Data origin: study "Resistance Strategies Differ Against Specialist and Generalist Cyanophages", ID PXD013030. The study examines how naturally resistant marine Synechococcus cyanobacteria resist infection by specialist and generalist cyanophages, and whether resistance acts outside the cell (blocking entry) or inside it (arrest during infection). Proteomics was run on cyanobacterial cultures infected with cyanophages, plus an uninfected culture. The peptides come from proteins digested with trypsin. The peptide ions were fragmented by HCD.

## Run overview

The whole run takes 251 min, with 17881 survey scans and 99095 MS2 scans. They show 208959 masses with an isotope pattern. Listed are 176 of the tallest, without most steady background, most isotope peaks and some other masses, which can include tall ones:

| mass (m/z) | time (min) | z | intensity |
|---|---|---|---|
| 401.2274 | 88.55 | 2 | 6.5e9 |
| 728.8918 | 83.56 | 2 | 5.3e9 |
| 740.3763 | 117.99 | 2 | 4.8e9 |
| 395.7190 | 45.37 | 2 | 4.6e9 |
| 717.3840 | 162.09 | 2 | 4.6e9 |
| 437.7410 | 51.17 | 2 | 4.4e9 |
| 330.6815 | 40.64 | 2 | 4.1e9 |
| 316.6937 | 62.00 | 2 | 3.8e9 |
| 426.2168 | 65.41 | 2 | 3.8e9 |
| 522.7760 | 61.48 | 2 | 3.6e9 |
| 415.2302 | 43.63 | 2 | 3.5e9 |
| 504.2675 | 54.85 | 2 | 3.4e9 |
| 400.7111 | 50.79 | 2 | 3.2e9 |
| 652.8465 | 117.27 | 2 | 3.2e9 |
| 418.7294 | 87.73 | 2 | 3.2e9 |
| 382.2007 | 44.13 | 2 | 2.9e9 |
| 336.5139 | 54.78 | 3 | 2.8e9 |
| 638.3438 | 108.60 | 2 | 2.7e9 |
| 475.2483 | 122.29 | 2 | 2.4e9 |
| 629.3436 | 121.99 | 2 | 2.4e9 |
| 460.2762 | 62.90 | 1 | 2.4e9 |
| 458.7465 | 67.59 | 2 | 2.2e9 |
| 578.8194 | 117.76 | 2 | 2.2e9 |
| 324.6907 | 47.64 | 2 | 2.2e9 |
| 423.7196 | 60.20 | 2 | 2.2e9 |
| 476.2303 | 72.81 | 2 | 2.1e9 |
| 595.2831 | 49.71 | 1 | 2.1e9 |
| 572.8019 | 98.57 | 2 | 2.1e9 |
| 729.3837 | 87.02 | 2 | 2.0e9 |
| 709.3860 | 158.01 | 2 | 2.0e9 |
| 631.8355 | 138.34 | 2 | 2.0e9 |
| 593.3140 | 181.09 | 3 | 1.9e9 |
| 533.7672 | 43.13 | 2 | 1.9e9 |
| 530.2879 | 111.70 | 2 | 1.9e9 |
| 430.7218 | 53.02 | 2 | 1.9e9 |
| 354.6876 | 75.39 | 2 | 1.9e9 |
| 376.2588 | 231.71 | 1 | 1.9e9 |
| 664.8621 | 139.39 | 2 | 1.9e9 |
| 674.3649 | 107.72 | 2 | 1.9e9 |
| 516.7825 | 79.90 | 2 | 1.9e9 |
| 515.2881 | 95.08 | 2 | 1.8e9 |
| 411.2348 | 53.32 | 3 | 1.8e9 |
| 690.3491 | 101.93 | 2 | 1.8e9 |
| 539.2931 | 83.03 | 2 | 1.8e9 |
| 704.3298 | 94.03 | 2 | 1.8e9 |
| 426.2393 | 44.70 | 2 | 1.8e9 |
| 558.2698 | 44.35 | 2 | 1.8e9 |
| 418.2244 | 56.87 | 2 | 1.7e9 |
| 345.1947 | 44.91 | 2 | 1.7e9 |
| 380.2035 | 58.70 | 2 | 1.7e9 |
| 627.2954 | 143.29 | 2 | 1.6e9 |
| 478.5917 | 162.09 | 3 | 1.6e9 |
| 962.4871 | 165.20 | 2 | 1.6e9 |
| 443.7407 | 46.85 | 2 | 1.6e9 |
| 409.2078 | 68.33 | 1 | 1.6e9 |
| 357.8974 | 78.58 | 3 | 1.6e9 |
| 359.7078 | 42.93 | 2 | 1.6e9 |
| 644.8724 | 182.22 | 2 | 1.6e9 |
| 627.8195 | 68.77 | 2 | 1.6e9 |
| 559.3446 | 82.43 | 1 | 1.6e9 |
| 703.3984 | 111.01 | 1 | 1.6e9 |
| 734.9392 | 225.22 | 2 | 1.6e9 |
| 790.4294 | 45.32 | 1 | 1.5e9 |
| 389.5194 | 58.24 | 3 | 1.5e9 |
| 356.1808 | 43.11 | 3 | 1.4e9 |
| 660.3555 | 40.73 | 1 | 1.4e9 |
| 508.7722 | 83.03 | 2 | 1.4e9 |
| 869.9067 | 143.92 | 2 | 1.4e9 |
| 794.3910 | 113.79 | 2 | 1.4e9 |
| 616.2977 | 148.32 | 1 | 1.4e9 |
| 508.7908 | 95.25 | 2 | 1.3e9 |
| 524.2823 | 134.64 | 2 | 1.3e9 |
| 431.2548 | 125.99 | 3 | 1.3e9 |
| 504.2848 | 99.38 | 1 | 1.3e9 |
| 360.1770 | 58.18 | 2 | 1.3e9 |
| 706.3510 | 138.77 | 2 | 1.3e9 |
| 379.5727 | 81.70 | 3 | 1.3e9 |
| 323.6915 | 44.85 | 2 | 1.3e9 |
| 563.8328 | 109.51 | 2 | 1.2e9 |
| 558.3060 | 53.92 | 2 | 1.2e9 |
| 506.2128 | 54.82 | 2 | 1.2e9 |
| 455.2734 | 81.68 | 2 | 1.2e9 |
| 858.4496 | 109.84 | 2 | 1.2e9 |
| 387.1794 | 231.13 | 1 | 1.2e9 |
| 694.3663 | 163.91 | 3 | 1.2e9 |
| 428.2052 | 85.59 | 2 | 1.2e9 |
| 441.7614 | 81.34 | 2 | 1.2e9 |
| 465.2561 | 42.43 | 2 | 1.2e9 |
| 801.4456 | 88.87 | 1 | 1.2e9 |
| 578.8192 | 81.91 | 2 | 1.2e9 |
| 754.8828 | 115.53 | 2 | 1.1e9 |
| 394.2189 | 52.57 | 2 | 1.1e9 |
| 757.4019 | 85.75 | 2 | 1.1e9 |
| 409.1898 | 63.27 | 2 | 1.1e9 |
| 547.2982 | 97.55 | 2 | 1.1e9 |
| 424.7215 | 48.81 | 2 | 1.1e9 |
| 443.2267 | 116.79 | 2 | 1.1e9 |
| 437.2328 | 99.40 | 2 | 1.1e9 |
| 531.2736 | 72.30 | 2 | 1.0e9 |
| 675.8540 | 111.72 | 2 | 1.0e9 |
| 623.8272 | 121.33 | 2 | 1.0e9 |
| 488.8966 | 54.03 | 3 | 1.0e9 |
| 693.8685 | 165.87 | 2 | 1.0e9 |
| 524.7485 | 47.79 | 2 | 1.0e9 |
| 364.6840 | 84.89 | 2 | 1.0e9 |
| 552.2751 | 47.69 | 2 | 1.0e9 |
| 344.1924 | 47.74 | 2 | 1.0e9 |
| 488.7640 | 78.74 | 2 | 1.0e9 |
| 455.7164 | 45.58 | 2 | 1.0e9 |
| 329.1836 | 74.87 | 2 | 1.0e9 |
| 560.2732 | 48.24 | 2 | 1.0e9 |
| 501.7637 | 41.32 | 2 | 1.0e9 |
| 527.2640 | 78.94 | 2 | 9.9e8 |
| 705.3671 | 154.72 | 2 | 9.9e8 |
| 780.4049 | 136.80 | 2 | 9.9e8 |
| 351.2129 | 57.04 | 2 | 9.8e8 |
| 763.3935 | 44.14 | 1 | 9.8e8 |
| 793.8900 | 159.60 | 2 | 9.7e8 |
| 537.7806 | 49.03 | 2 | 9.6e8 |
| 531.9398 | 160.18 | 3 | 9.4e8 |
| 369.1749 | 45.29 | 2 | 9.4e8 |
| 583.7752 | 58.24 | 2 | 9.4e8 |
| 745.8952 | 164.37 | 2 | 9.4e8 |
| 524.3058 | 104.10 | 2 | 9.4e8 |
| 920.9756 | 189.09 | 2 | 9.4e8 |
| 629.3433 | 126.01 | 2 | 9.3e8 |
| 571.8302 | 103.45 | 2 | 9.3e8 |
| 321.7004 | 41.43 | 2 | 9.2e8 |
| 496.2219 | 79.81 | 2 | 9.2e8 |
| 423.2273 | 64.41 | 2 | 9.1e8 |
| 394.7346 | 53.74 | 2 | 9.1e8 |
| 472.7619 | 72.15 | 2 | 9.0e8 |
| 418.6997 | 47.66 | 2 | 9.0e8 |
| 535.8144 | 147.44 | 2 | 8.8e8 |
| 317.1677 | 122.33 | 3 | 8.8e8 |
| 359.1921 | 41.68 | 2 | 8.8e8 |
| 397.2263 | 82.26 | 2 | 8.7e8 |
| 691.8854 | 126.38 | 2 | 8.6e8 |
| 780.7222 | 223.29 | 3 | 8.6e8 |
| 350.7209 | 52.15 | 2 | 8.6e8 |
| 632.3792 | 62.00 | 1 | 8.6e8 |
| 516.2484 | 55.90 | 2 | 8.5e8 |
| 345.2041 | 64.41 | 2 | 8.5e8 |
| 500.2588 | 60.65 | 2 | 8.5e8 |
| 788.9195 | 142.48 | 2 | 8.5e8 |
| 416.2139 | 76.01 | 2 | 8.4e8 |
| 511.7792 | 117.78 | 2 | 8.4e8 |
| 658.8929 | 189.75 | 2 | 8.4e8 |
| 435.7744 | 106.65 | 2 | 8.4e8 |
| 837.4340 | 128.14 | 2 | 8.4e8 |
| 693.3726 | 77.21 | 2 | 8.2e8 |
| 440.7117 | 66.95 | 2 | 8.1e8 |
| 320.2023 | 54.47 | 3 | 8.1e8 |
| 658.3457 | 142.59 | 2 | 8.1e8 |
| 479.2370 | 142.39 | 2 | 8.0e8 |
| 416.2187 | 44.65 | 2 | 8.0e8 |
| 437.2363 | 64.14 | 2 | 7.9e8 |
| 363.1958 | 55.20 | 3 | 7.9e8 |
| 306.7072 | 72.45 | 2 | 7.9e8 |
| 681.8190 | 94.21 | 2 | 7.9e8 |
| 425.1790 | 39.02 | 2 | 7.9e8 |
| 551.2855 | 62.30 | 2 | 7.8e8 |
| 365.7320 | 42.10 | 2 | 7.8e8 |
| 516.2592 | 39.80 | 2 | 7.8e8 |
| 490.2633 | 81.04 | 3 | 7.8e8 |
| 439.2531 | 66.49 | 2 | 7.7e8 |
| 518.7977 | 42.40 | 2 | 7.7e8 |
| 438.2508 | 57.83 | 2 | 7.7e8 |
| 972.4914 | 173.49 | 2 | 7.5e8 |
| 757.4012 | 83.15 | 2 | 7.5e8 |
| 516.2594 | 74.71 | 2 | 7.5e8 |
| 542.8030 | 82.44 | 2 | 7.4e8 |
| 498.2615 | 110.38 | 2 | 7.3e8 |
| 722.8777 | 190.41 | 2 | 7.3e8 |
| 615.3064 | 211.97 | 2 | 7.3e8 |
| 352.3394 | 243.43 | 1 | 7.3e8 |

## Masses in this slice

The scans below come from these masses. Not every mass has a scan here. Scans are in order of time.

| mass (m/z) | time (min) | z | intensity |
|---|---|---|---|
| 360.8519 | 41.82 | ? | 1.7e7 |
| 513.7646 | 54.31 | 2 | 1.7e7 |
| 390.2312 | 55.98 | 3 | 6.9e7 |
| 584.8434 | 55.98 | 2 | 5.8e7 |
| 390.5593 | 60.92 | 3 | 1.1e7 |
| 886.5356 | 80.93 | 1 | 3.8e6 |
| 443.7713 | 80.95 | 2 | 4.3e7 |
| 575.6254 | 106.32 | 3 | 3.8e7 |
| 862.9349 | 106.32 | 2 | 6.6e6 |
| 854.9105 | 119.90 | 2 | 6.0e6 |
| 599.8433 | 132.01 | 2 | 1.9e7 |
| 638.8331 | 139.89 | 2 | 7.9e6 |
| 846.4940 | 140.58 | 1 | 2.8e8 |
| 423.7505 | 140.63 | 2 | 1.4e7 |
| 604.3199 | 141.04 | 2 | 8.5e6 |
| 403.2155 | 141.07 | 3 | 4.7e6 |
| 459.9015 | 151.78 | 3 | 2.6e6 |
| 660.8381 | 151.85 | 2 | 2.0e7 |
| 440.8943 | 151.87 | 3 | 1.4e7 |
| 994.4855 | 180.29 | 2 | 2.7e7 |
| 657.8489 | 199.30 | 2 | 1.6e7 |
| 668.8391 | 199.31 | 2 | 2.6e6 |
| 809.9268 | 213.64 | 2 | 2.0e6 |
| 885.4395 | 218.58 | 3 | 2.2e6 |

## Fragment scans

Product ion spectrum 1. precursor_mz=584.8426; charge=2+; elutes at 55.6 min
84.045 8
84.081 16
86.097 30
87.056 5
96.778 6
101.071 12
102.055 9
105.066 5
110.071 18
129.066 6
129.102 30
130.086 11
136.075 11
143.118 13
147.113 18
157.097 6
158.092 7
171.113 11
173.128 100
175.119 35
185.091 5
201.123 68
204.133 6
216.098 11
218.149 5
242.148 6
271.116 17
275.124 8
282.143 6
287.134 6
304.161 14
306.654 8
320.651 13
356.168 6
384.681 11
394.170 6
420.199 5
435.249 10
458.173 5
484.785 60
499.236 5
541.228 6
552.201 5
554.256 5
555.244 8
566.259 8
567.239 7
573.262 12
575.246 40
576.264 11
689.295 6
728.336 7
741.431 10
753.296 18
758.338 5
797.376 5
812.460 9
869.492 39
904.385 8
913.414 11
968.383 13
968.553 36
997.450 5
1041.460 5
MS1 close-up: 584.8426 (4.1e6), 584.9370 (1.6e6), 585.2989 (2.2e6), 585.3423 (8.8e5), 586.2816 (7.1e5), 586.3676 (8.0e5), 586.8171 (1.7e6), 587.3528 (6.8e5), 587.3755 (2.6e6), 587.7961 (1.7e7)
Shortlist:
1. TVVGANNRPLK - 0.99
Peak annotations:
m/z 84.081: imm(K-NH3)
m/z 86.097: imm(L/I)
m/z 87.056: imm(N)
m/z 101.071: internal-GA-CO
m/z 129.066: internal-GA
m/z 129.102: y1-H2O
m/z 130.086: y1-NH3
m/z 147.113: y1
m/z 157.097: internal-VG
m/z 173.128: a2
m/z 201.123: b2
m/z 435.249: y8^2
m/z 484.785: y9^2
m/z 741.431: y6
m/z 812.460: y7
m/z 869.492: y8
m/z 968.553: y9

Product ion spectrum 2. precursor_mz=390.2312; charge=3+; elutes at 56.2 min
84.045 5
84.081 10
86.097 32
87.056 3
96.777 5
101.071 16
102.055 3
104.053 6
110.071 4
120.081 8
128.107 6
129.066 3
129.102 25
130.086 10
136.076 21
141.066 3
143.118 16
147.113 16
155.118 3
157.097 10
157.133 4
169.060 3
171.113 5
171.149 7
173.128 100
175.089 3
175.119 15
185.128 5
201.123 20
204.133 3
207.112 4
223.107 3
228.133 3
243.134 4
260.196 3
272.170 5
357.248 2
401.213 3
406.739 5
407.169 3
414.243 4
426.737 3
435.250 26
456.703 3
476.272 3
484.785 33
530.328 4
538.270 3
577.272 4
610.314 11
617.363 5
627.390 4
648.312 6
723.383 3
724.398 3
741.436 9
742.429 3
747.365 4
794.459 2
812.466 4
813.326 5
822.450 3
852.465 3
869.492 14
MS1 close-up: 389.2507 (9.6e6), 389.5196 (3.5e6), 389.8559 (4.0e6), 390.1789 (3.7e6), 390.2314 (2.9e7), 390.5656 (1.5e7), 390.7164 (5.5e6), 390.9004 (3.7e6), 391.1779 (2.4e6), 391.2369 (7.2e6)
Same neutral mass as scan 1, at another charge. The peaks in common include that scan's b2, y1, y6, y7, y8, y8^2 and y9^2.
Shortlist:
1. TVVGANNRPLK - 0.99
Peak annotations:
m/z 84.081: imm(K-NH3)
m/z 86.097: imm(L/I)
m/z 87.056: imm(N)
m/z 101.071: internal-GA-CO
m/z 129.066: internal-GA
m/z 129.102: y1-H2O
m/z 130.086: y1-NH3
m/z 147.113: y1
m/z 157.097: internal-VG
m/z 173.128: a2
m/z 201.123: b2
m/z 228.133: internal-VGA
m/z 260.196: y2
m/z 357.248: y3
m/z 406.739: y7^2
m/z 426.737: y8-NH3^2
m/z 435.250: y8^2
m/z 476.272: y9-NH3^2
m/z 484.785: y9^2
m/z 627.390: y5
m/z 741.436: y6
m/z 812.466: y7
m/z 852.465: y8-NH3
m/z 869.492: y8

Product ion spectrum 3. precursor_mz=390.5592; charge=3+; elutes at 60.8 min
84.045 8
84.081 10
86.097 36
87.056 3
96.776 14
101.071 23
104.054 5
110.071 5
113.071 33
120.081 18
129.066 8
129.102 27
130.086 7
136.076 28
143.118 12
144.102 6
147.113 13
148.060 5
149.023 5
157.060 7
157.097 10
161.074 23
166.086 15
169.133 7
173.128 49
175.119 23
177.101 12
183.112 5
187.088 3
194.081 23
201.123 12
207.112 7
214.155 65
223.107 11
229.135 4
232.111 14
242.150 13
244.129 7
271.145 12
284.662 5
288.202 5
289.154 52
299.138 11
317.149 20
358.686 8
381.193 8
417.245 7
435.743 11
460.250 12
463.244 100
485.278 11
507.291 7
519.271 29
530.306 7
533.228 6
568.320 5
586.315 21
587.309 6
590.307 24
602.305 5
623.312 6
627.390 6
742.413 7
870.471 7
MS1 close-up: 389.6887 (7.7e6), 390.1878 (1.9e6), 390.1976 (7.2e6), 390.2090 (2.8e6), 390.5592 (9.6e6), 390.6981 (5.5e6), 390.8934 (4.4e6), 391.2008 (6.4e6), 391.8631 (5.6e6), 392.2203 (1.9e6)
Compared with scan 2, the neutral mass is about 0.98 Da heavier. Recurring here: scan 2's b2, y1 and y5. Shifted by that mass, divided by the ion's charge: that scan's y6 to 742.413, y8 to 870.471, y8^2 to 435.743, y9^2 to 485.278.
Shortlist:
1. TVVGAN[Deamidated]NRPLK - 0.60
2. TVVGANN[Deamidated]RPLK - 0.10
These differ only in where the modification sits.
Peak annotations, assuming the first:
m/z 84.081: imm(K-NH3)
m/z 86.097: imm(L/I)
m/z 87.056: imm(N)
m/z 129.102: y1-H2O
m/z 130.086: y1-NH3
m/z 147.113: y1
m/z 173.128: a2
m/z 183.112: b2-H2O
m/z 201.123: b2
m/z 435.743: y8^2
m/z 485.278: y9^2
m/z 627.390: y5
m/z 742.413: y6
m/z 870.471: y8

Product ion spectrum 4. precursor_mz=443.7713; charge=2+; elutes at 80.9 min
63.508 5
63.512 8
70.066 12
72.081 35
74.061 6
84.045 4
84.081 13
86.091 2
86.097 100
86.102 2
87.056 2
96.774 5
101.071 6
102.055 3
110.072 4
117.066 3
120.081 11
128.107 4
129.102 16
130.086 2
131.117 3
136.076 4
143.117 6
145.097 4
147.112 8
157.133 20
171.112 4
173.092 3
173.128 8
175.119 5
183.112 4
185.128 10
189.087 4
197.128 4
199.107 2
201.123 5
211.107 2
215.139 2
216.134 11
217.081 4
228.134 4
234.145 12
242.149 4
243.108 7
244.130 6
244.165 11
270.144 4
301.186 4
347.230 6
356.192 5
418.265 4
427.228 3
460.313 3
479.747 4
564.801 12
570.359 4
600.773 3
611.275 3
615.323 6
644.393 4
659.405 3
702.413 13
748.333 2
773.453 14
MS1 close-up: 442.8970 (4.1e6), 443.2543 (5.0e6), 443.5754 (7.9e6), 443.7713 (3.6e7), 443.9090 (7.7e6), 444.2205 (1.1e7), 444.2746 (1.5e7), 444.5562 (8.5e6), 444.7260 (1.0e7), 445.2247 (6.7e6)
Shortlist:
1. LANQILSK - 0.99
Peak annotations:
m/z 84.045: imm(Q-NH3)
m/z 84.081: imm(K-NH3)
m/z 86.097: imm(L/I)
m/z 87.056: imm(N)
m/z 101.071: imm(Q)
m/z 129.102: y1-H2O
m/z 130.086: y1-NH3
m/z 147.112: y1
m/z 157.133: a2
m/z 173.128: internal-LS-CO
m/z 183.112: internal-LS-H2O
m/z 185.128: b2
m/z 201.123: internal-LS
m/z 216.134: y2-H2O
m/z 234.145: y2
m/z 242.149: internal-QI
m/z 243.108: internal-NQ
m/z 347.230: y3
m/z 356.192: internal-NQI
m/z 427.228: b4
m/z 460.313: y4
m/z 570.359: y5-H2O
m/z 702.413: y6
m/z 773.453: y7

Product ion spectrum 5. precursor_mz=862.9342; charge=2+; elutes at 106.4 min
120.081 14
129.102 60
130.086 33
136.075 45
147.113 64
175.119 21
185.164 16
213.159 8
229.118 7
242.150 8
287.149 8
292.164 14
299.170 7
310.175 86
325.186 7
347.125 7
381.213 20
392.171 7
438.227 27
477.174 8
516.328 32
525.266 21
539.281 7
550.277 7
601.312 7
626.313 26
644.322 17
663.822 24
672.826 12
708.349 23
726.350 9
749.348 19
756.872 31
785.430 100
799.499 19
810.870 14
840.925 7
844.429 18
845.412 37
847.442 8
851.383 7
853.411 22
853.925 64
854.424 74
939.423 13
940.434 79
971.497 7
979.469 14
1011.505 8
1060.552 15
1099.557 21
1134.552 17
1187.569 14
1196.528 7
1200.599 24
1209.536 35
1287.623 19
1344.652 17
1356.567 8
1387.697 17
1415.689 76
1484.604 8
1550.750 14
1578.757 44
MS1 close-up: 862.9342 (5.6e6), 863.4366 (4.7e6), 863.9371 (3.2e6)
Shortlist:
1. LVFRPGDANETSGAYK - 0.99
Peak annotations:
m/z 120.081: imm(F)
m/z 129.102: y1-H2O
m/z 130.086: y1-NH3
m/z 136.075: imm(Y)
m/z 147.113: y1
m/z 185.164: a2
m/z 213.159: b2
m/z 292.164: y2-H2O
m/z 310.175: y2
m/z 381.213: y3
m/z 516.328: b4
m/z 525.266: y5
m/z 550.277: b10^2
m/z 626.313: y6
m/z 644.322: b12^2
m/z 663.822: b13-H2O^2
m/z 672.826: b13^2
m/z 708.349: b14^2
m/z 785.430: b7
m/z 851.383: y8-H2O
m/z 853.925: precursor-H2O^2
m/z 854.424: precursor-NH3^2
m/z 940.434: y9
m/z 1099.557: b10
m/z 1200.599: b11
m/z 1209.536: y12
m/z 1287.623: b12
m/z 1344.652: b13
m/z 1387.697: a14
m/z 1415.689: b14
m/z 1550.750: a15
m/z 1578.757: b15

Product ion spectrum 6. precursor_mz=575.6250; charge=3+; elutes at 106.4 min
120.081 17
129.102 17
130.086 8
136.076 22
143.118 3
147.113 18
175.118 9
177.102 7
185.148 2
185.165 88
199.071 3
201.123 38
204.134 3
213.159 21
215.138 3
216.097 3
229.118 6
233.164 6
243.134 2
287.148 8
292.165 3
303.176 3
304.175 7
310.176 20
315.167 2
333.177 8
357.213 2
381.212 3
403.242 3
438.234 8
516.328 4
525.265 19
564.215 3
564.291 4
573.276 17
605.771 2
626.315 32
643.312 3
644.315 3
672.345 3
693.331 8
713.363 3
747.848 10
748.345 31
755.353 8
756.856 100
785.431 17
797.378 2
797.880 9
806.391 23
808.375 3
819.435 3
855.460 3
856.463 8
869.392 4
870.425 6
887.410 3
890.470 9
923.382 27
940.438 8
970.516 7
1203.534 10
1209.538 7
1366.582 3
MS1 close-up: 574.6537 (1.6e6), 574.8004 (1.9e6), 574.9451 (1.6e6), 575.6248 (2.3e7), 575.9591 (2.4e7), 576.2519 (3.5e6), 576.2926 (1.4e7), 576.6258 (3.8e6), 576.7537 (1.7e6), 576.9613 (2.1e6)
The same neutral mass as scan 5, at another charge and at about the same time. Recurring here: that scan's b12^2, y1, y2, y3, y5, y6, y9 and y12.
Shortlist:
1. LVFRPGDANETSGAYK - 0.99
Peak annotations:
m/z 120.081: imm(F)
m/z 129.102: y1-H2O
m/z 130.086: y1-NH3
m/z 136.076: imm(Y)
m/z 147.113: y1
m/z 185.165: a2
m/z 213.159: b2
m/z 216.097: internal-SGA
m/z 292.165: y2-H2O
m/z 304.175: internal-FR
m/z 310.176: y2
m/z 381.212: y3
m/z 403.242: internal-VFR
m/z 438.234: y4
m/z 516.328: b4
m/z 525.265: y5
m/z 626.315: y6
m/z 644.315: b12^2
m/z 747.848: y14-H2O^2
m/z 748.345: y14-NH3^2
m/z 755.353: y7
m/z 756.856: y14^2
m/z 785.431: b7
m/z 797.378: y15-H2O^2
m/z 797.880: y15-NH3^2
m/z 806.391: y15^2
m/z 856.463: b8
m/z 869.392: y8
m/z 940.438: y9
m/z 970.516: b9
m/z 1209.538: y12

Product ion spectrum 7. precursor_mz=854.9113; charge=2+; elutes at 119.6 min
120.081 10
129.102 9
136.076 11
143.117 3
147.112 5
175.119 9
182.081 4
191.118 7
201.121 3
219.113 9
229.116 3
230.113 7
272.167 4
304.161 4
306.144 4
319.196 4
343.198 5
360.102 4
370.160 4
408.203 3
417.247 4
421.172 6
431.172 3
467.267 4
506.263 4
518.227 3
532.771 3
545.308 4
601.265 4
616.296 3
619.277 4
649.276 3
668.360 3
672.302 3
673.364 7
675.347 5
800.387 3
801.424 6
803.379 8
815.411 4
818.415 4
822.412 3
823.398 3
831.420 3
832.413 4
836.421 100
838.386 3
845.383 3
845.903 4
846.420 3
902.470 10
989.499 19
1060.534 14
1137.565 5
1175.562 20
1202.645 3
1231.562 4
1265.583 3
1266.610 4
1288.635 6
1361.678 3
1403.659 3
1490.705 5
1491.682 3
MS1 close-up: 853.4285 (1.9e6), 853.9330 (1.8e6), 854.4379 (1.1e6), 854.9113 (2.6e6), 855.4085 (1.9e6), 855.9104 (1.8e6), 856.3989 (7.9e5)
Shortlist:
1. FASDLDASTQQQLER - 0.99
Peak annotations:
m/z 120.081: imm(F)
m/z 175.119: y1
m/z 191.118: a2
m/z 219.113: b2
m/z 304.161: y2
m/z 306.144: b3
m/z 417.247: y3
m/z 421.172: b4
m/z 545.308: y4
m/z 649.276: b6
m/z 673.364: y5
m/z 801.424: y6
m/z 845.903: precursor-H2O^2
m/z 902.470: y7
m/z 989.499: y8
m/z 1060.534: y9
m/z 1175.562: y10
m/z 1288.635: y11
m/z 1403.659: y12
m/z 1490.705: y13

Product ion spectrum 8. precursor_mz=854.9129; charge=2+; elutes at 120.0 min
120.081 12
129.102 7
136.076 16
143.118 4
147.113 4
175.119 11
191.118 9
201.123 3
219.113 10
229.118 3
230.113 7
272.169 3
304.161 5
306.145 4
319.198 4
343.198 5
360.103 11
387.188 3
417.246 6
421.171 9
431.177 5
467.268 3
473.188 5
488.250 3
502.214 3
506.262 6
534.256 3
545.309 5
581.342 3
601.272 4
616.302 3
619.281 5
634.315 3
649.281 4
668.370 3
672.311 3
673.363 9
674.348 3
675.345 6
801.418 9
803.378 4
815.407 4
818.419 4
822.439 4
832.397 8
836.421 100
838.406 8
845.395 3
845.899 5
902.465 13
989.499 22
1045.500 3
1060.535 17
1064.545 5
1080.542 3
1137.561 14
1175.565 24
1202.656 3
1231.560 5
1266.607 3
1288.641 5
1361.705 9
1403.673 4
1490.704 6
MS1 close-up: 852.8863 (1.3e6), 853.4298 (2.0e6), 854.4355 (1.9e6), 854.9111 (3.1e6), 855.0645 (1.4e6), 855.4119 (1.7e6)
Same precursor as scan 7 and at about the same time. The peaks in common include scan 7's y6, y7, y8, y9, y10, y11, y12 and y13.
Shortlist:
1. FASDLDASTQQQLER - 0.99
Peak annotations:
m/z 120.081: imm(F)
m/z 175.119: y1
m/z 191.118: a2
m/z 219.113: b2
m/z 304.161: y2
m/z 306.145: b3
m/z 387.188: internal-ASDL
m/z 417.246: y3
m/z 421.171: b4
m/z 431.177: internal-SDLD
m/z 506.262: a5
m/z 534.256: b5
m/z 545.309: y4
m/z 649.281: b6
m/z 673.363: y5
m/z 801.418: y6
m/z 845.899: precursor-H2O^2
m/z 902.465: y7
m/z 989.499: y8
m/z 1060.535: y9
m/z 1175.565: y10
m/z 1288.641: y11
m/z 1403.673: y12
m/z 1490.704: y13

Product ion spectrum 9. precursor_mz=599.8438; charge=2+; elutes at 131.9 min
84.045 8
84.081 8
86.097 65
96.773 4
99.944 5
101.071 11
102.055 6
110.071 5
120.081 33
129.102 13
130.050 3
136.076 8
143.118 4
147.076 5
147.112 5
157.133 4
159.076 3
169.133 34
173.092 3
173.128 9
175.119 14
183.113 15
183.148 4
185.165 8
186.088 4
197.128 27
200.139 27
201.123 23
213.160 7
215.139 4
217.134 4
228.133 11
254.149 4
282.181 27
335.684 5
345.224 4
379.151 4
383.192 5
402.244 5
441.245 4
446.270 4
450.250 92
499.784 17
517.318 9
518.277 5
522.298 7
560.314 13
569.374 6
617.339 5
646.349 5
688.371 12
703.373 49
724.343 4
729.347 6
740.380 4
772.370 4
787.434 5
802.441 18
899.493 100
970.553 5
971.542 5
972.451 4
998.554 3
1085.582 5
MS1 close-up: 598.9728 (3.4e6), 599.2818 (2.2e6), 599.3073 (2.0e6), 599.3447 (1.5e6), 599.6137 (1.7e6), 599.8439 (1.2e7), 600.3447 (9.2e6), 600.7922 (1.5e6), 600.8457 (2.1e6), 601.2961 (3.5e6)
Shortlist:
1. ISVPVGEATLGR - 0.99
Peak annotations:
m/z 84.045: imm(E-H2O)
m/z 86.097: imm(L/I)
m/z 102.055: imm(E)
m/z 169.133: internal-VP-CO
m/z 173.092: internal-AT
m/z 173.128: a2
m/z 175.119: y1
m/z 183.113: b2-H2O
m/z 197.128: internal-VP
m/z 201.123: b2
m/z 215.139: internal-TL
m/z 254.149: internal-PVG
m/z 282.181: b3-H2O
m/z 345.224: y3
m/z 383.192: internal-PVGE
m/z 441.245: y9-H2O^2
m/z 446.270: y4
m/z 450.250: y9^2
m/z 499.784: y10^2
m/z 646.349: y6
m/z 703.373: y7
m/z 802.441: y8
m/z 899.493: y9
m/z 998.554: y10

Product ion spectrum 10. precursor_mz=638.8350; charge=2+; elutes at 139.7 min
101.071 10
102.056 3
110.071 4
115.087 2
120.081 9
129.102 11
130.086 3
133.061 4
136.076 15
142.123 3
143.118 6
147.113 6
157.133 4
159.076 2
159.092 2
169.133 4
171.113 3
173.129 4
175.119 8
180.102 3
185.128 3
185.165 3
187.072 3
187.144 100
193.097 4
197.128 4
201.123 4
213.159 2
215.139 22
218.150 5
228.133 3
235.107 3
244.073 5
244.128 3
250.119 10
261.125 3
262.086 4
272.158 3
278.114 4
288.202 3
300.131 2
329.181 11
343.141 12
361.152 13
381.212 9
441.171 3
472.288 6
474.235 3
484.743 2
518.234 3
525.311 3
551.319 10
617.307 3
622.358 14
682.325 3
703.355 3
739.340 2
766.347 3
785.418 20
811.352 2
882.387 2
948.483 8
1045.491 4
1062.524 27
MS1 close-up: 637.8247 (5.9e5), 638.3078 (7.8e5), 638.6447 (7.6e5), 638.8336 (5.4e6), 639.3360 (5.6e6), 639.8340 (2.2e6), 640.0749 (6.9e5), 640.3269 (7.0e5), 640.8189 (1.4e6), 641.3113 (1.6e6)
Shortlist:
1. TINYYAGLYAK - 0.99
Peak annotations:
m/z 129.102: y1-H2O
m/z 130.086: y1-NH3
m/z 136.076: imm(Y)
m/z 143.118: internal-GL-CO
m/z 147.113: y1
m/z 171.113: internal-GL
m/z 187.144: a2
m/z 197.128: b2-H2O
m/z 201.123: y2-NH3
m/z 215.139: b2
m/z 218.150: y2
m/z 228.133: internal-IN
m/z 235.107: internal-YA
m/z 250.119: internal-NY-CO
m/z 278.114: internal-NY
m/z 329.181: b3
m/z 381.212: y3
m/z 474.235: b4-H2O
m/z 551.319: y5
m/z 622.358: y6
m/z 766.347: b7-NH3
m/z 785.418: y7
m/z 948.483: y8
m/z 1045.491: y9-NH3
m/z 1062.524: y9

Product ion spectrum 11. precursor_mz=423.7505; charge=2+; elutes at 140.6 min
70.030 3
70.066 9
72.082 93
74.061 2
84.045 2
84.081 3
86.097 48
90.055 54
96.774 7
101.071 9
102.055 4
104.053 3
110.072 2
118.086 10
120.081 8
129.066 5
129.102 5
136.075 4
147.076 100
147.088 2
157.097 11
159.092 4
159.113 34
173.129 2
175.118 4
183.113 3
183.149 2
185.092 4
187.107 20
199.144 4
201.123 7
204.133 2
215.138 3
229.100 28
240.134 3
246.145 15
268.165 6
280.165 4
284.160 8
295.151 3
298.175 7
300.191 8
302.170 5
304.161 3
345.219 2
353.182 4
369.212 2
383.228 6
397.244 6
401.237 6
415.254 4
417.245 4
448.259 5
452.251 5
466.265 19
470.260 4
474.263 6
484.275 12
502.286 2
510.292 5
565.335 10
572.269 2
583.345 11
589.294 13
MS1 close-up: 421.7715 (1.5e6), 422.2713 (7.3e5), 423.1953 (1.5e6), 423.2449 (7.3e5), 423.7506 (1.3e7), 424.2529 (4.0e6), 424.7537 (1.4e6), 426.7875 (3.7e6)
Shortlist:
1. SVITTVVGA - 0.99
Peak annotations:
m/z 72.082: imm(V)
m/z 74.061: imm(T)
m/z 86.097: imm(L/I)
m/z 90.055: y1
m/z 129.066: y2-H2O
m/z 129.102: internal-VG-CO
m/z 147.076: y2
m/z 157.097: internal-VG
m/z 159.113: a2
m/z 173.129: internal-TV-CO
m/z 183.113: internal-TV-H2O
m/z 187.107: b2
m/z 199.144: internal-VV
m/z 201.123: internal-TV
m/z 215.138: internal-IT
m/z 246.145: y3
m/z 284.160: internal-TTV-H2O
m/z 300.191: b3
m/z 302.170: internal-TTV
m/z 383.228: b4-H2O
m/z 401.237: b4
m/z 415.254: internal-VITT
m/z 484.275: b5-H2O
m/z 502.286: b5
m/z 583.345: b6-H2O

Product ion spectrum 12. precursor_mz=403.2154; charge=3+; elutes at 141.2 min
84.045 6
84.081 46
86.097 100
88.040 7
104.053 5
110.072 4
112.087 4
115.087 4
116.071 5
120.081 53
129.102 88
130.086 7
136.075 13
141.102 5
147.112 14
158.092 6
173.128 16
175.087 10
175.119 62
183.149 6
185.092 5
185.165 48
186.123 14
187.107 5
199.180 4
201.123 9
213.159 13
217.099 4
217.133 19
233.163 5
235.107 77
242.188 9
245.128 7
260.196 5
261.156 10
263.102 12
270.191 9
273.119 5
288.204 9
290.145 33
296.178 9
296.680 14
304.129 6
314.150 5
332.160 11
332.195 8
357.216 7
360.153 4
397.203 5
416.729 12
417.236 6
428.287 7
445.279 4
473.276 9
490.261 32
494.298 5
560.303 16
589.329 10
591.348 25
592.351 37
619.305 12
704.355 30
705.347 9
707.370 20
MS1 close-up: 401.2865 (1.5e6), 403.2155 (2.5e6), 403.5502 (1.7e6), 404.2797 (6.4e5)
Shortlist:
1. DFLKDVSIDR - 0.99
Peak annotations:
m/z 84.081: imm(K-NH3)
m/z 86.097: imm(L/I)
m/z 88.040: a1
m/z 112.087: imm(R-NH3)
m/z 120.081: imm(F)
m/z 158.092: y1-NH3
m/z 173.128: internal-SI-CO
m/z 175.119: y1
m/z 187.107: internal-VS
m/z 201.123: internal-SI
m/z 235.107: a2
m/z 242.188: internal-LK
m/z 263.102: b2
m/z 273.119: y2-NH3
m/z 290.145: y2
m/z 416.729: y7^2
m/z 473.276: y8^2
m/z 490.261: y4
m/z 589.329: y5
m/z 619.305: b5
m/z 704.355: y6

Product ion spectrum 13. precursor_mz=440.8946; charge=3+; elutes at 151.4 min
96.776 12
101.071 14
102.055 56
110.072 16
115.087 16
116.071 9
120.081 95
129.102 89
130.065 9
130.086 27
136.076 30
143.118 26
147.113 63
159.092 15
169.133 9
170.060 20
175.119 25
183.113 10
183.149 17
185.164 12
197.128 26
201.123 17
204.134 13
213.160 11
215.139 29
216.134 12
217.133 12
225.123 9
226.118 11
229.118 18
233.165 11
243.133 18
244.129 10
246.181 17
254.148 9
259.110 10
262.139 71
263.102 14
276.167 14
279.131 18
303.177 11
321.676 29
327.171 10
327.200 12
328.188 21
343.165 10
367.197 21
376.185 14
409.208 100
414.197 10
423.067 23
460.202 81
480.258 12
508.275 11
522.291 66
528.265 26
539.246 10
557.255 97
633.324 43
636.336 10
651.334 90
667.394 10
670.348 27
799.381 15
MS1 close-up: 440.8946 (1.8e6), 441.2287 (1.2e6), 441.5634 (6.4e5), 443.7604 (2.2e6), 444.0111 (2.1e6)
Shortlist:
1. SKDEPLEIFDK - 0.99
Peak annotations:
m/z 102.055: imm(E)
m/z 120.081: imm(F)
m/z 129.102: y1-H2O
m/z 130.086: y1-NH3
m/z 147.113: y1
m/z 215.139: internal-LE-CO
m/z 216.134: b2
m/z 225.123: internal-LE-H2O
m/z 243.133: internal-LE
m/z 244.129: y2-H2O
m/z 262.139: y2
m/z 263.102: internal-FD
m/z 279.131: b5^2
m/z 376.185: internal-IFD
m/z 409.208: y3
m/z 460.202: b4
m/z 522.291: y4
m/z 539.246: b5-H2O
m/z 557.255: b5
m/z 633.324: y5-H2O
m/z 651.334: y5
m/z 799.381: b7

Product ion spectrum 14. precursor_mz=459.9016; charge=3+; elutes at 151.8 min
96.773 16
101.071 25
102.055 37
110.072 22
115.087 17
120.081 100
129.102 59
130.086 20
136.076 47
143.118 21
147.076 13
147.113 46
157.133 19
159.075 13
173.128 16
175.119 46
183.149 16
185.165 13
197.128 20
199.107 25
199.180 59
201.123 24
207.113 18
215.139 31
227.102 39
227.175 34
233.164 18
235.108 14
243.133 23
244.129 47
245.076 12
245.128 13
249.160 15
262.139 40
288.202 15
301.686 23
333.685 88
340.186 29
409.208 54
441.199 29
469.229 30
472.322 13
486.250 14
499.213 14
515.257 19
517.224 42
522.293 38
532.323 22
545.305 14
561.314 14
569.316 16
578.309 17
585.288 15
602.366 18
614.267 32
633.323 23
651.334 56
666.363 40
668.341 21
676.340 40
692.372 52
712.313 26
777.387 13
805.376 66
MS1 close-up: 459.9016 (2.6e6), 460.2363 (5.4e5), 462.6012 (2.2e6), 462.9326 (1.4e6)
Shortlist:
1. [Carbamidomethyl]-SKDEPLEIFDK - 0.45
2. SK[Carbamidomethyl]DEPLEIFDK - 0.10
3. SKDE[Carbamidomethyl]PLEIFDK - 0.10
4. SKD[Carbamidomethyl]EPLEIFDK - 0.05
These differ only in where the modification sits.
Peak annotations, assuming the first:
m/z 102.055: imm(E)
m/z 120.081: imm(F)
m/z 129.102: y1-H2O
m/z 130.086: y1-NH3
m/z 147.113: y1
m/z 244.129: y2-H2O
m/z 262.139: y2
m/z 340.186: internal-EPL
m/z 409.208: y3
m/z 469.229: internal-EPLE
m/z 499.213: b4-H2O
m/z 517.224: b4
m/z 522.293: y4
m/z 633.323: y5-H2O
m/z 651.334: y5

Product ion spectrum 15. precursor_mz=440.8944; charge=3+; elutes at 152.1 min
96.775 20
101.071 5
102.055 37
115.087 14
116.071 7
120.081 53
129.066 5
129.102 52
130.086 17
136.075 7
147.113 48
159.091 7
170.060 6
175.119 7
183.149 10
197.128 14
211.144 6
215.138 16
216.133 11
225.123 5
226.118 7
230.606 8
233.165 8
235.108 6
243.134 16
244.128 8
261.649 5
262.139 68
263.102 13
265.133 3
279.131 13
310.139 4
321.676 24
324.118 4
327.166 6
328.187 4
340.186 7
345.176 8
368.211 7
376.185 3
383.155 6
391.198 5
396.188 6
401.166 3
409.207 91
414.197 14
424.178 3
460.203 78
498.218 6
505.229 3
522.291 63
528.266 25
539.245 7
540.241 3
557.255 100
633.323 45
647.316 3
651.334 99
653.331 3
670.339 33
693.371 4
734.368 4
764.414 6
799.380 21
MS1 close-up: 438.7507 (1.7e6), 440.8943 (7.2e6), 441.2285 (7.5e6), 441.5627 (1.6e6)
Same precursor as scan 13. Shared peaks include scan 13's b5, b5^2, b7, y1, y2, y3, y4 and y5.
Shortlist:
1. SKDEPLEIFDK - 0.95
Peak annotations:
m/z 102.055: imm(E)
m/z 120.081: imm(F)
m/z 129.102: y1-H2O
m/z 130.086: y1-NH3
m/z 147.113: y1
m/z 183.149: internal-PL-CO
m/z 211.144: internal-PL
m/z 215.138: internal-LE-CO
m/z 216.133: b2
m/z 225.123: internal-LE-H2O
m/z 230.606: b4^2
m/z 235.108: internal-FD-CO
m/z 243.134: internal-LE
m/z 244.128: y2-H2O
m/z 261.649: y4^2
m/z 262.139: y2
m/z 263.102: internal-FD
m/z 279.131: b5^2
m/z 340.186: internal-EPL
m/z 376.185: internal-IFD
m/z 391.198: y3-H2O
m/z 409.207: y3
m/z 460.203: b4
m/z 505.229: internal-EIFD
m/z 522.291: y4
m/z 539.245: b5-H2O
m/z 557.255: b5
m/z 633.323: y5-H2O
m/z 651.334: y5
m/z 670.339: b6
m/z 764.414: y6
m/z 799.380: b7

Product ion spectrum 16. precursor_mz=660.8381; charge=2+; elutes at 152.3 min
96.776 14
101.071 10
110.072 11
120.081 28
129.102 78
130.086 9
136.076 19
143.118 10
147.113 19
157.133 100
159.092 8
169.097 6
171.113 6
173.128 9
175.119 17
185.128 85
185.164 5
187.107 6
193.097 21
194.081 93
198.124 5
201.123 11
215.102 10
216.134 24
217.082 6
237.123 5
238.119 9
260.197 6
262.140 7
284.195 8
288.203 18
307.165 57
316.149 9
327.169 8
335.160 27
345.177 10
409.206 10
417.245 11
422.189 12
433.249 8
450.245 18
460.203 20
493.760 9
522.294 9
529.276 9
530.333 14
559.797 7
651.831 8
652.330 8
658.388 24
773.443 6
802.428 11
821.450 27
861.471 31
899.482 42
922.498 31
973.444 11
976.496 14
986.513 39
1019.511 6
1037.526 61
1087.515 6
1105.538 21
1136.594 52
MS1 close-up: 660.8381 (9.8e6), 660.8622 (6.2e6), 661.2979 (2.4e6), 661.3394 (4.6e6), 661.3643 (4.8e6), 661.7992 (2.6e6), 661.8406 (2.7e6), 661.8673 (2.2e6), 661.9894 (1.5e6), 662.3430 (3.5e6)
Shortlist:
1. SKEDPLEIFDK - 0.60
2. SKDEPLEIFDK - 0.10
The order of two neighbouring residues is in doubt.
Peak annotations, assuming the first:
m/z 120.081: imm(F)
m/z 129.102: y1-H2O
m/z 130.086: y1-NH3
m/z 147.113: y1
m/z 198.124: b2-H2O
m/z 216.134: b2
m/z 262.140: y2
m/z 327.169: b3-H2O
m/z 345.177: b3
m/z 409.206: y3
m/z 460.203: b4
m/z 522.294: y4
m/z 651.831: precursor-H2O^2
m/z 652.330: precursor-NH3^2
m/z 861.471: y7
m/z 976.496: y8
m/z 1105.538: y9
Probably mixed in: AIVDTYQLEIR/2 at m/z 660.86, with y1 175.119, b2 185.128, b3 284.195, y2 288.203, y3 417.245, y5 658.388, y6 821.450, y7 922.498, y8 1037.526, y9 1136.594

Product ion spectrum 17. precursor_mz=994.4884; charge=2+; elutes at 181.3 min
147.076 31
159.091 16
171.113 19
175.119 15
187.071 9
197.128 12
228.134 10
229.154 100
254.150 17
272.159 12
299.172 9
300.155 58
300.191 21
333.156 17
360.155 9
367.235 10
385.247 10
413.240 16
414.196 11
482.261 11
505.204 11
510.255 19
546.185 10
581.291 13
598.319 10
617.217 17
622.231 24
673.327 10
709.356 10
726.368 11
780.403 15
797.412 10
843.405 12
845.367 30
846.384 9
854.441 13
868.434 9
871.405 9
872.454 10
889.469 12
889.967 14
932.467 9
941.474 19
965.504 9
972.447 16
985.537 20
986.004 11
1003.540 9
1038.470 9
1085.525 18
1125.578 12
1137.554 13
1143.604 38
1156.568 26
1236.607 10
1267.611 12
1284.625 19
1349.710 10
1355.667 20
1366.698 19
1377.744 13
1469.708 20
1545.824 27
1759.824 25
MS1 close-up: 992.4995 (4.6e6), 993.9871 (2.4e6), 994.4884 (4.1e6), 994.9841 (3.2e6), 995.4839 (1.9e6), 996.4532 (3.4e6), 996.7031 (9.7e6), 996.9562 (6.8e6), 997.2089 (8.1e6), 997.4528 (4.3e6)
Shortlist:
1. GPVIKDFDLGTPDDAM[Oxidation]APL - 0.85
Peak annotations:
m/z 229.154: y2
m/z 254.150: b3
m/z 272.159: internal-LGT
m/z 300.191: y3
m/z 367.235: b4
m/z 546.185: internal-PDDAM[Oxidation]
m/z 845.367: y8
m/z 854.441: b8-H2O
m/z 871.405: b17-H2O^2
m/z 872.454: b8
m/z 985.537: b9
m/z 1143.604: b11
m/z 1355.667: b13
m/z 1759.824: b17

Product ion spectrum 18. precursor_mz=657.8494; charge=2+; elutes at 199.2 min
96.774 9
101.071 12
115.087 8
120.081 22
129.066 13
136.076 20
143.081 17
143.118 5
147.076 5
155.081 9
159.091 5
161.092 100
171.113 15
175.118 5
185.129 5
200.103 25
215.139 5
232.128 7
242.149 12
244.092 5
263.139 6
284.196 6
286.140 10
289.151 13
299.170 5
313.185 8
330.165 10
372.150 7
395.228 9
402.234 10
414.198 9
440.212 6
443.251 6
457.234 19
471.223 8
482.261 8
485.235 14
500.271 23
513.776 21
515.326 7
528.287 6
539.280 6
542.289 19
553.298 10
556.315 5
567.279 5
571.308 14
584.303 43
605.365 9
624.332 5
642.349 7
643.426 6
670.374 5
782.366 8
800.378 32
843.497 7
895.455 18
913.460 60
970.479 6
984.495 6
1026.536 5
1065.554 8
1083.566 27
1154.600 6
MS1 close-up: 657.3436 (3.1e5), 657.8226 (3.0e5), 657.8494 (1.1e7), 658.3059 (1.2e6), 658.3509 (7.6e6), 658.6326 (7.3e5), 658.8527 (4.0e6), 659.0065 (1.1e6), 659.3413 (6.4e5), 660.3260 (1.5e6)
Shortlist:
1. LGDQAVSELLGAAA - 0.99
Peak annotations:
m/z 101.071: imm(Q)
m/z 129.066: internal-GA
m/z 143.081: y2-H2O
m/z 143.118: a2
m/z 161.092: y2
m/z 171.113: b2
m/z 200.103: internal-QA
m/z 232.128: y3
m/z 242.149: internal-LGA
m/z 244.092: internal-DQ
m/z 284.196: internal-LLG
m/z 286.140: b3
m/z 289.151: y4
m/z 299.170: internal-QAV
m/z 313.185: internal-LGAA
m/z 330.165: internal-SEL
m/z 372.150: internal-GDQA
m/z 402.234: y5
m/z 414.198: b4
m/z 443.251: internal-SELL
m/z 485.235: b5
m/z 567.279: b6-NH3
m/z 584.303: b6
m/z 782.366: b8-H2O
m/z 800.378: b8
m/z 895.455: b9-H2O
m/z 913.460: b9
m/z 1026.536: b10
m/z 1065.554: b11-H2O
m/z 1083.566: b11
m/z 1154.600: b12

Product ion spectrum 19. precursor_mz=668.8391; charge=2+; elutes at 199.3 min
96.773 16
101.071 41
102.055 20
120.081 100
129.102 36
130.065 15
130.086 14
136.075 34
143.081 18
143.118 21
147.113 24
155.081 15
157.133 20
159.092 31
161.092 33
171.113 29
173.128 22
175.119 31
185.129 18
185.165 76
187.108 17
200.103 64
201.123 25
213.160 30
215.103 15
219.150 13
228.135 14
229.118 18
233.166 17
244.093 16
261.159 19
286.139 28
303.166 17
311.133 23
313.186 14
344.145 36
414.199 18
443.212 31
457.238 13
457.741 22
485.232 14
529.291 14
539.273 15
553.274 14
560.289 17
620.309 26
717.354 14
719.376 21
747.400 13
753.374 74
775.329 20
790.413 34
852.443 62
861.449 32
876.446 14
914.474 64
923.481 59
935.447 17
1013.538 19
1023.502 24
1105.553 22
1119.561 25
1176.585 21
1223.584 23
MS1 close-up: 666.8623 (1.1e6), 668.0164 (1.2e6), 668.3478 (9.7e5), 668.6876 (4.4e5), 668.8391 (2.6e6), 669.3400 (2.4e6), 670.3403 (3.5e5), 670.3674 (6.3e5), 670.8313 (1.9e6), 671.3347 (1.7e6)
Relative to scan 18, the neutral mass is about 21.98 Da heavier. Recurring here: that scan's b2, b3, b4, b5 and y2. Moved by the same mass: that scan's b9 to 935.447, b11 to 1105.553, b12 to 1176.585.
Shortlist:
1. LGDQAVSELLGAAA and a sodium ion in place of a proton (+21.982 Da), position not fixed by the fragments - 0.90
Peak annotations:
m/z 101.071: imm(Q)
m/z 143.081: y2-H2O
m/z 143.118: a2
m/z 161.092: y2
m/z 171.113: b2
m/z 200.103: internal-GAA
m/z 286.139: b3
m/z 313.186: internal-LGAA
m/z 414.199: b4
m/z 457.238: a5
m/z 485.232: b5
m/z 753.374: y8
m/z 852.443: y9
m/z 923.481: y10
m/z 935.447: b9
m/z 1105.553: b11
m/z 1176.585: b12
m/z 1223.584: y13

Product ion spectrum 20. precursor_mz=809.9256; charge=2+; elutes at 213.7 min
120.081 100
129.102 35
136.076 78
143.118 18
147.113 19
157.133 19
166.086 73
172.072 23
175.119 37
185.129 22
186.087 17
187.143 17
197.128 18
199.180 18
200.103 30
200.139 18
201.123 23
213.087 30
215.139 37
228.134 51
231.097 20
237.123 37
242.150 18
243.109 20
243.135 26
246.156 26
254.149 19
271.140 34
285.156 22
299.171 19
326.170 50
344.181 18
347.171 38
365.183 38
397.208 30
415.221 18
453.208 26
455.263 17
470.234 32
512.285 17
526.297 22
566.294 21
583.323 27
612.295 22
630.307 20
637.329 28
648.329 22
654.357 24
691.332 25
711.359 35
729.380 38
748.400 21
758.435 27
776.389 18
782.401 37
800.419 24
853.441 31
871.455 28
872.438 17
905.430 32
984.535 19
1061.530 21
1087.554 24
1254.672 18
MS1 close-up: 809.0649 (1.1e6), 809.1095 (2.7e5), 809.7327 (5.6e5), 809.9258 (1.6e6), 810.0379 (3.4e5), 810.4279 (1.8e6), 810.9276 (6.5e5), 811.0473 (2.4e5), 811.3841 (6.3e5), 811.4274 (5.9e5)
Shortlist:
1. ETLASQVAALGNVQAF - 0.99
Peak annotations:
m/z 120.081: imm(F)
m/z 166.086: y1
m/z 213.087: b2-H2O
m/z 231.097: b2
m/z 237.123: y2
m/z 242.150: internal-VAA
m/z 271.140: internal-GNV
m/z 285.156: internal-LGN
m/z 299.171: internal-QVA
m/z 326.170: b3-H2O
m/z 344.181: b3
m/z 347.171: y3-H2O
m/z 365.183: y3
m/z 397.208: b4-H2O
m/z 415.221: b4
m/z 612.295: b6-H2O
m/z 630.307: b6
m/z 711.359: b7-H2O
m/z 729.380: b7
m/z 748.400: y7
m/z 782.401: b8-H2O
m/z 800.419: b8
m/z 853.441: b9-H2O
m/z 871.455: b9
m/z 984.535: b10
m/z 1254.672: b13

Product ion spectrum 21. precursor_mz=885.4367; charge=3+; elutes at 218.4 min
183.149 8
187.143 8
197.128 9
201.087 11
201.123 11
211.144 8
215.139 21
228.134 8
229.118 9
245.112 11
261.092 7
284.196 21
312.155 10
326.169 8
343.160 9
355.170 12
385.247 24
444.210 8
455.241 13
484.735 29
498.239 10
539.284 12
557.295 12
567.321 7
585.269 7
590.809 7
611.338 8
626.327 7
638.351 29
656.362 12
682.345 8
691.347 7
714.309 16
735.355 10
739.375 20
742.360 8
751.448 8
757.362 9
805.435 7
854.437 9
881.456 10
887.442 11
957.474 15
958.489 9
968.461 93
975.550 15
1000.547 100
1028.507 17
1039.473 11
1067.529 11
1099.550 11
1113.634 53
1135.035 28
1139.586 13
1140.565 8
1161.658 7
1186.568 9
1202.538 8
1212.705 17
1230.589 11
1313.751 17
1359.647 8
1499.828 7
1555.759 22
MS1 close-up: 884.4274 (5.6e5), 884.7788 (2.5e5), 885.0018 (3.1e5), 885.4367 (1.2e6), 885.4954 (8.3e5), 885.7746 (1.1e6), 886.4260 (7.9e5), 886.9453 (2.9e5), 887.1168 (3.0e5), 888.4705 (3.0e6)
Shortlist:
1. GLLTPVDLC[Carbamidomethyl]EPVEYVPEMIHADR isolated at M+1 - 0.90
Peak annotations:
m/z 284.196: b3
m/z 312.155: internal-PVD
m/z 326.169: internal-EPV
m/z 385.247: b4
m/z 484.735: y8^2
m/z 498.239: y4
m/z 585.269: internal-PVDLC[Carbamidomethyl]
m/z 714.309: internal-PVDLC[Carbamidomethyl]E
m/z 742.360: y6
m/z 968.461: y8
m/z 1067.529: y9
m/z 1135.035: y19^2
m/z 1230.589: y10
m/z 1359.647: y11
m/z 1555.759: y13

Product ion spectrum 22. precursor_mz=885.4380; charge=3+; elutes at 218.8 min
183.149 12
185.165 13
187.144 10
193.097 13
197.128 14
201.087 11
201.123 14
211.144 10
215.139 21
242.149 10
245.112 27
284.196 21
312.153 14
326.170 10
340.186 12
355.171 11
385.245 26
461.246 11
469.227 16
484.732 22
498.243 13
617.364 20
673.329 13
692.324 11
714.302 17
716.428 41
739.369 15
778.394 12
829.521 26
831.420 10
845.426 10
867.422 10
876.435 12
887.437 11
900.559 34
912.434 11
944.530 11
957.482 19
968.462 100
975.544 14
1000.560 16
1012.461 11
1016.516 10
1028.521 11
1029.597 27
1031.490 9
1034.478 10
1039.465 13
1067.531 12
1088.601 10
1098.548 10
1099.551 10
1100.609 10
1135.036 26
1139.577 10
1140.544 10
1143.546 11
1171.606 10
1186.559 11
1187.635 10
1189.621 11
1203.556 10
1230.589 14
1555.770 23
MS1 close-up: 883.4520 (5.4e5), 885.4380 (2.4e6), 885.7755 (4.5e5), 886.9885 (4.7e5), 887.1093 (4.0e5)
Shortlist:
1. GLLTPVDLC[Carbamidomethyl]EPVEYVPEMIHADR isolated at M+1 - 0.90
Peak annotations:
m/z 284.196: b3
m/z 312.153: internal-PVD
m/z 326.170: internal-EPV
m/z 385.245: b4
m/z 484.732: y8^2
m/z 498.243: y4
m/z 968.462: y8
m/z 1067.531: y9
m/z 1098.548: b10
m/z 1099.551: b10 iso1
m/z 1135.036: y19^2
m/z 1230.589: y10
m/z 1555.770: y13

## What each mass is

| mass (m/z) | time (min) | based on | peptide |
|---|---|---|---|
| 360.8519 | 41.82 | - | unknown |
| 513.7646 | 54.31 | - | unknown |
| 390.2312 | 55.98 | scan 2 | TVVGANNRPLK |
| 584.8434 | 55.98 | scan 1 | TVVGANNRPLK |
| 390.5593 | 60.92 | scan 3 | TVVGAN[Deamidated]NRPLK (uncertain) |
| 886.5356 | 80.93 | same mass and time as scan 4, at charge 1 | LANQILSK |
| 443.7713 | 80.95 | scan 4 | LANQILSK |
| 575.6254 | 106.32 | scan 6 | LVFRPGDANETSGAYK |
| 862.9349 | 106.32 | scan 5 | LVFRPGDANETSGAYK |
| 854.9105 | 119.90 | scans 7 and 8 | FASDLDASTQQQLER |
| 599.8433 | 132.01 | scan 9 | ISVPVGEATLGR |
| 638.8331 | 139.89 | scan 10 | TINYYAGLYAK |
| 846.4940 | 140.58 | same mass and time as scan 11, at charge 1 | SVITTVVGA |
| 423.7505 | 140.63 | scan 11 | SVITTVVGA |
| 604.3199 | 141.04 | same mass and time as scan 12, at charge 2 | DFLKDVSIDR |
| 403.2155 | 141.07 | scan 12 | DFLKDVSIDR |
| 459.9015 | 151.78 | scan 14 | [Carbamidomethyl]-SKDEPLEIFDK (only a guess) |
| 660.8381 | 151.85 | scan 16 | SKEDPLEIFDK (uncertain) |
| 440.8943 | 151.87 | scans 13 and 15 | SKDEPLEIFDK |
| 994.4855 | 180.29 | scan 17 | GPVIKDFDLGTPDDAM[Oxidation]APL |
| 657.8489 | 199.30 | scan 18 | LGDQAVSELLGAAA |
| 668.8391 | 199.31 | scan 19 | LGDQAVSELLGAAA plus a sodium ion in place of a proton (+21.982 Da), site not determined |
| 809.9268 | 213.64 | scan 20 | ETLASQVAALGNVQAF |
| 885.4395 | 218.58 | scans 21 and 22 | GLLTPVDLC[Carbamidomethyl]EPVEYVPEMIHADR isolated at M+1 |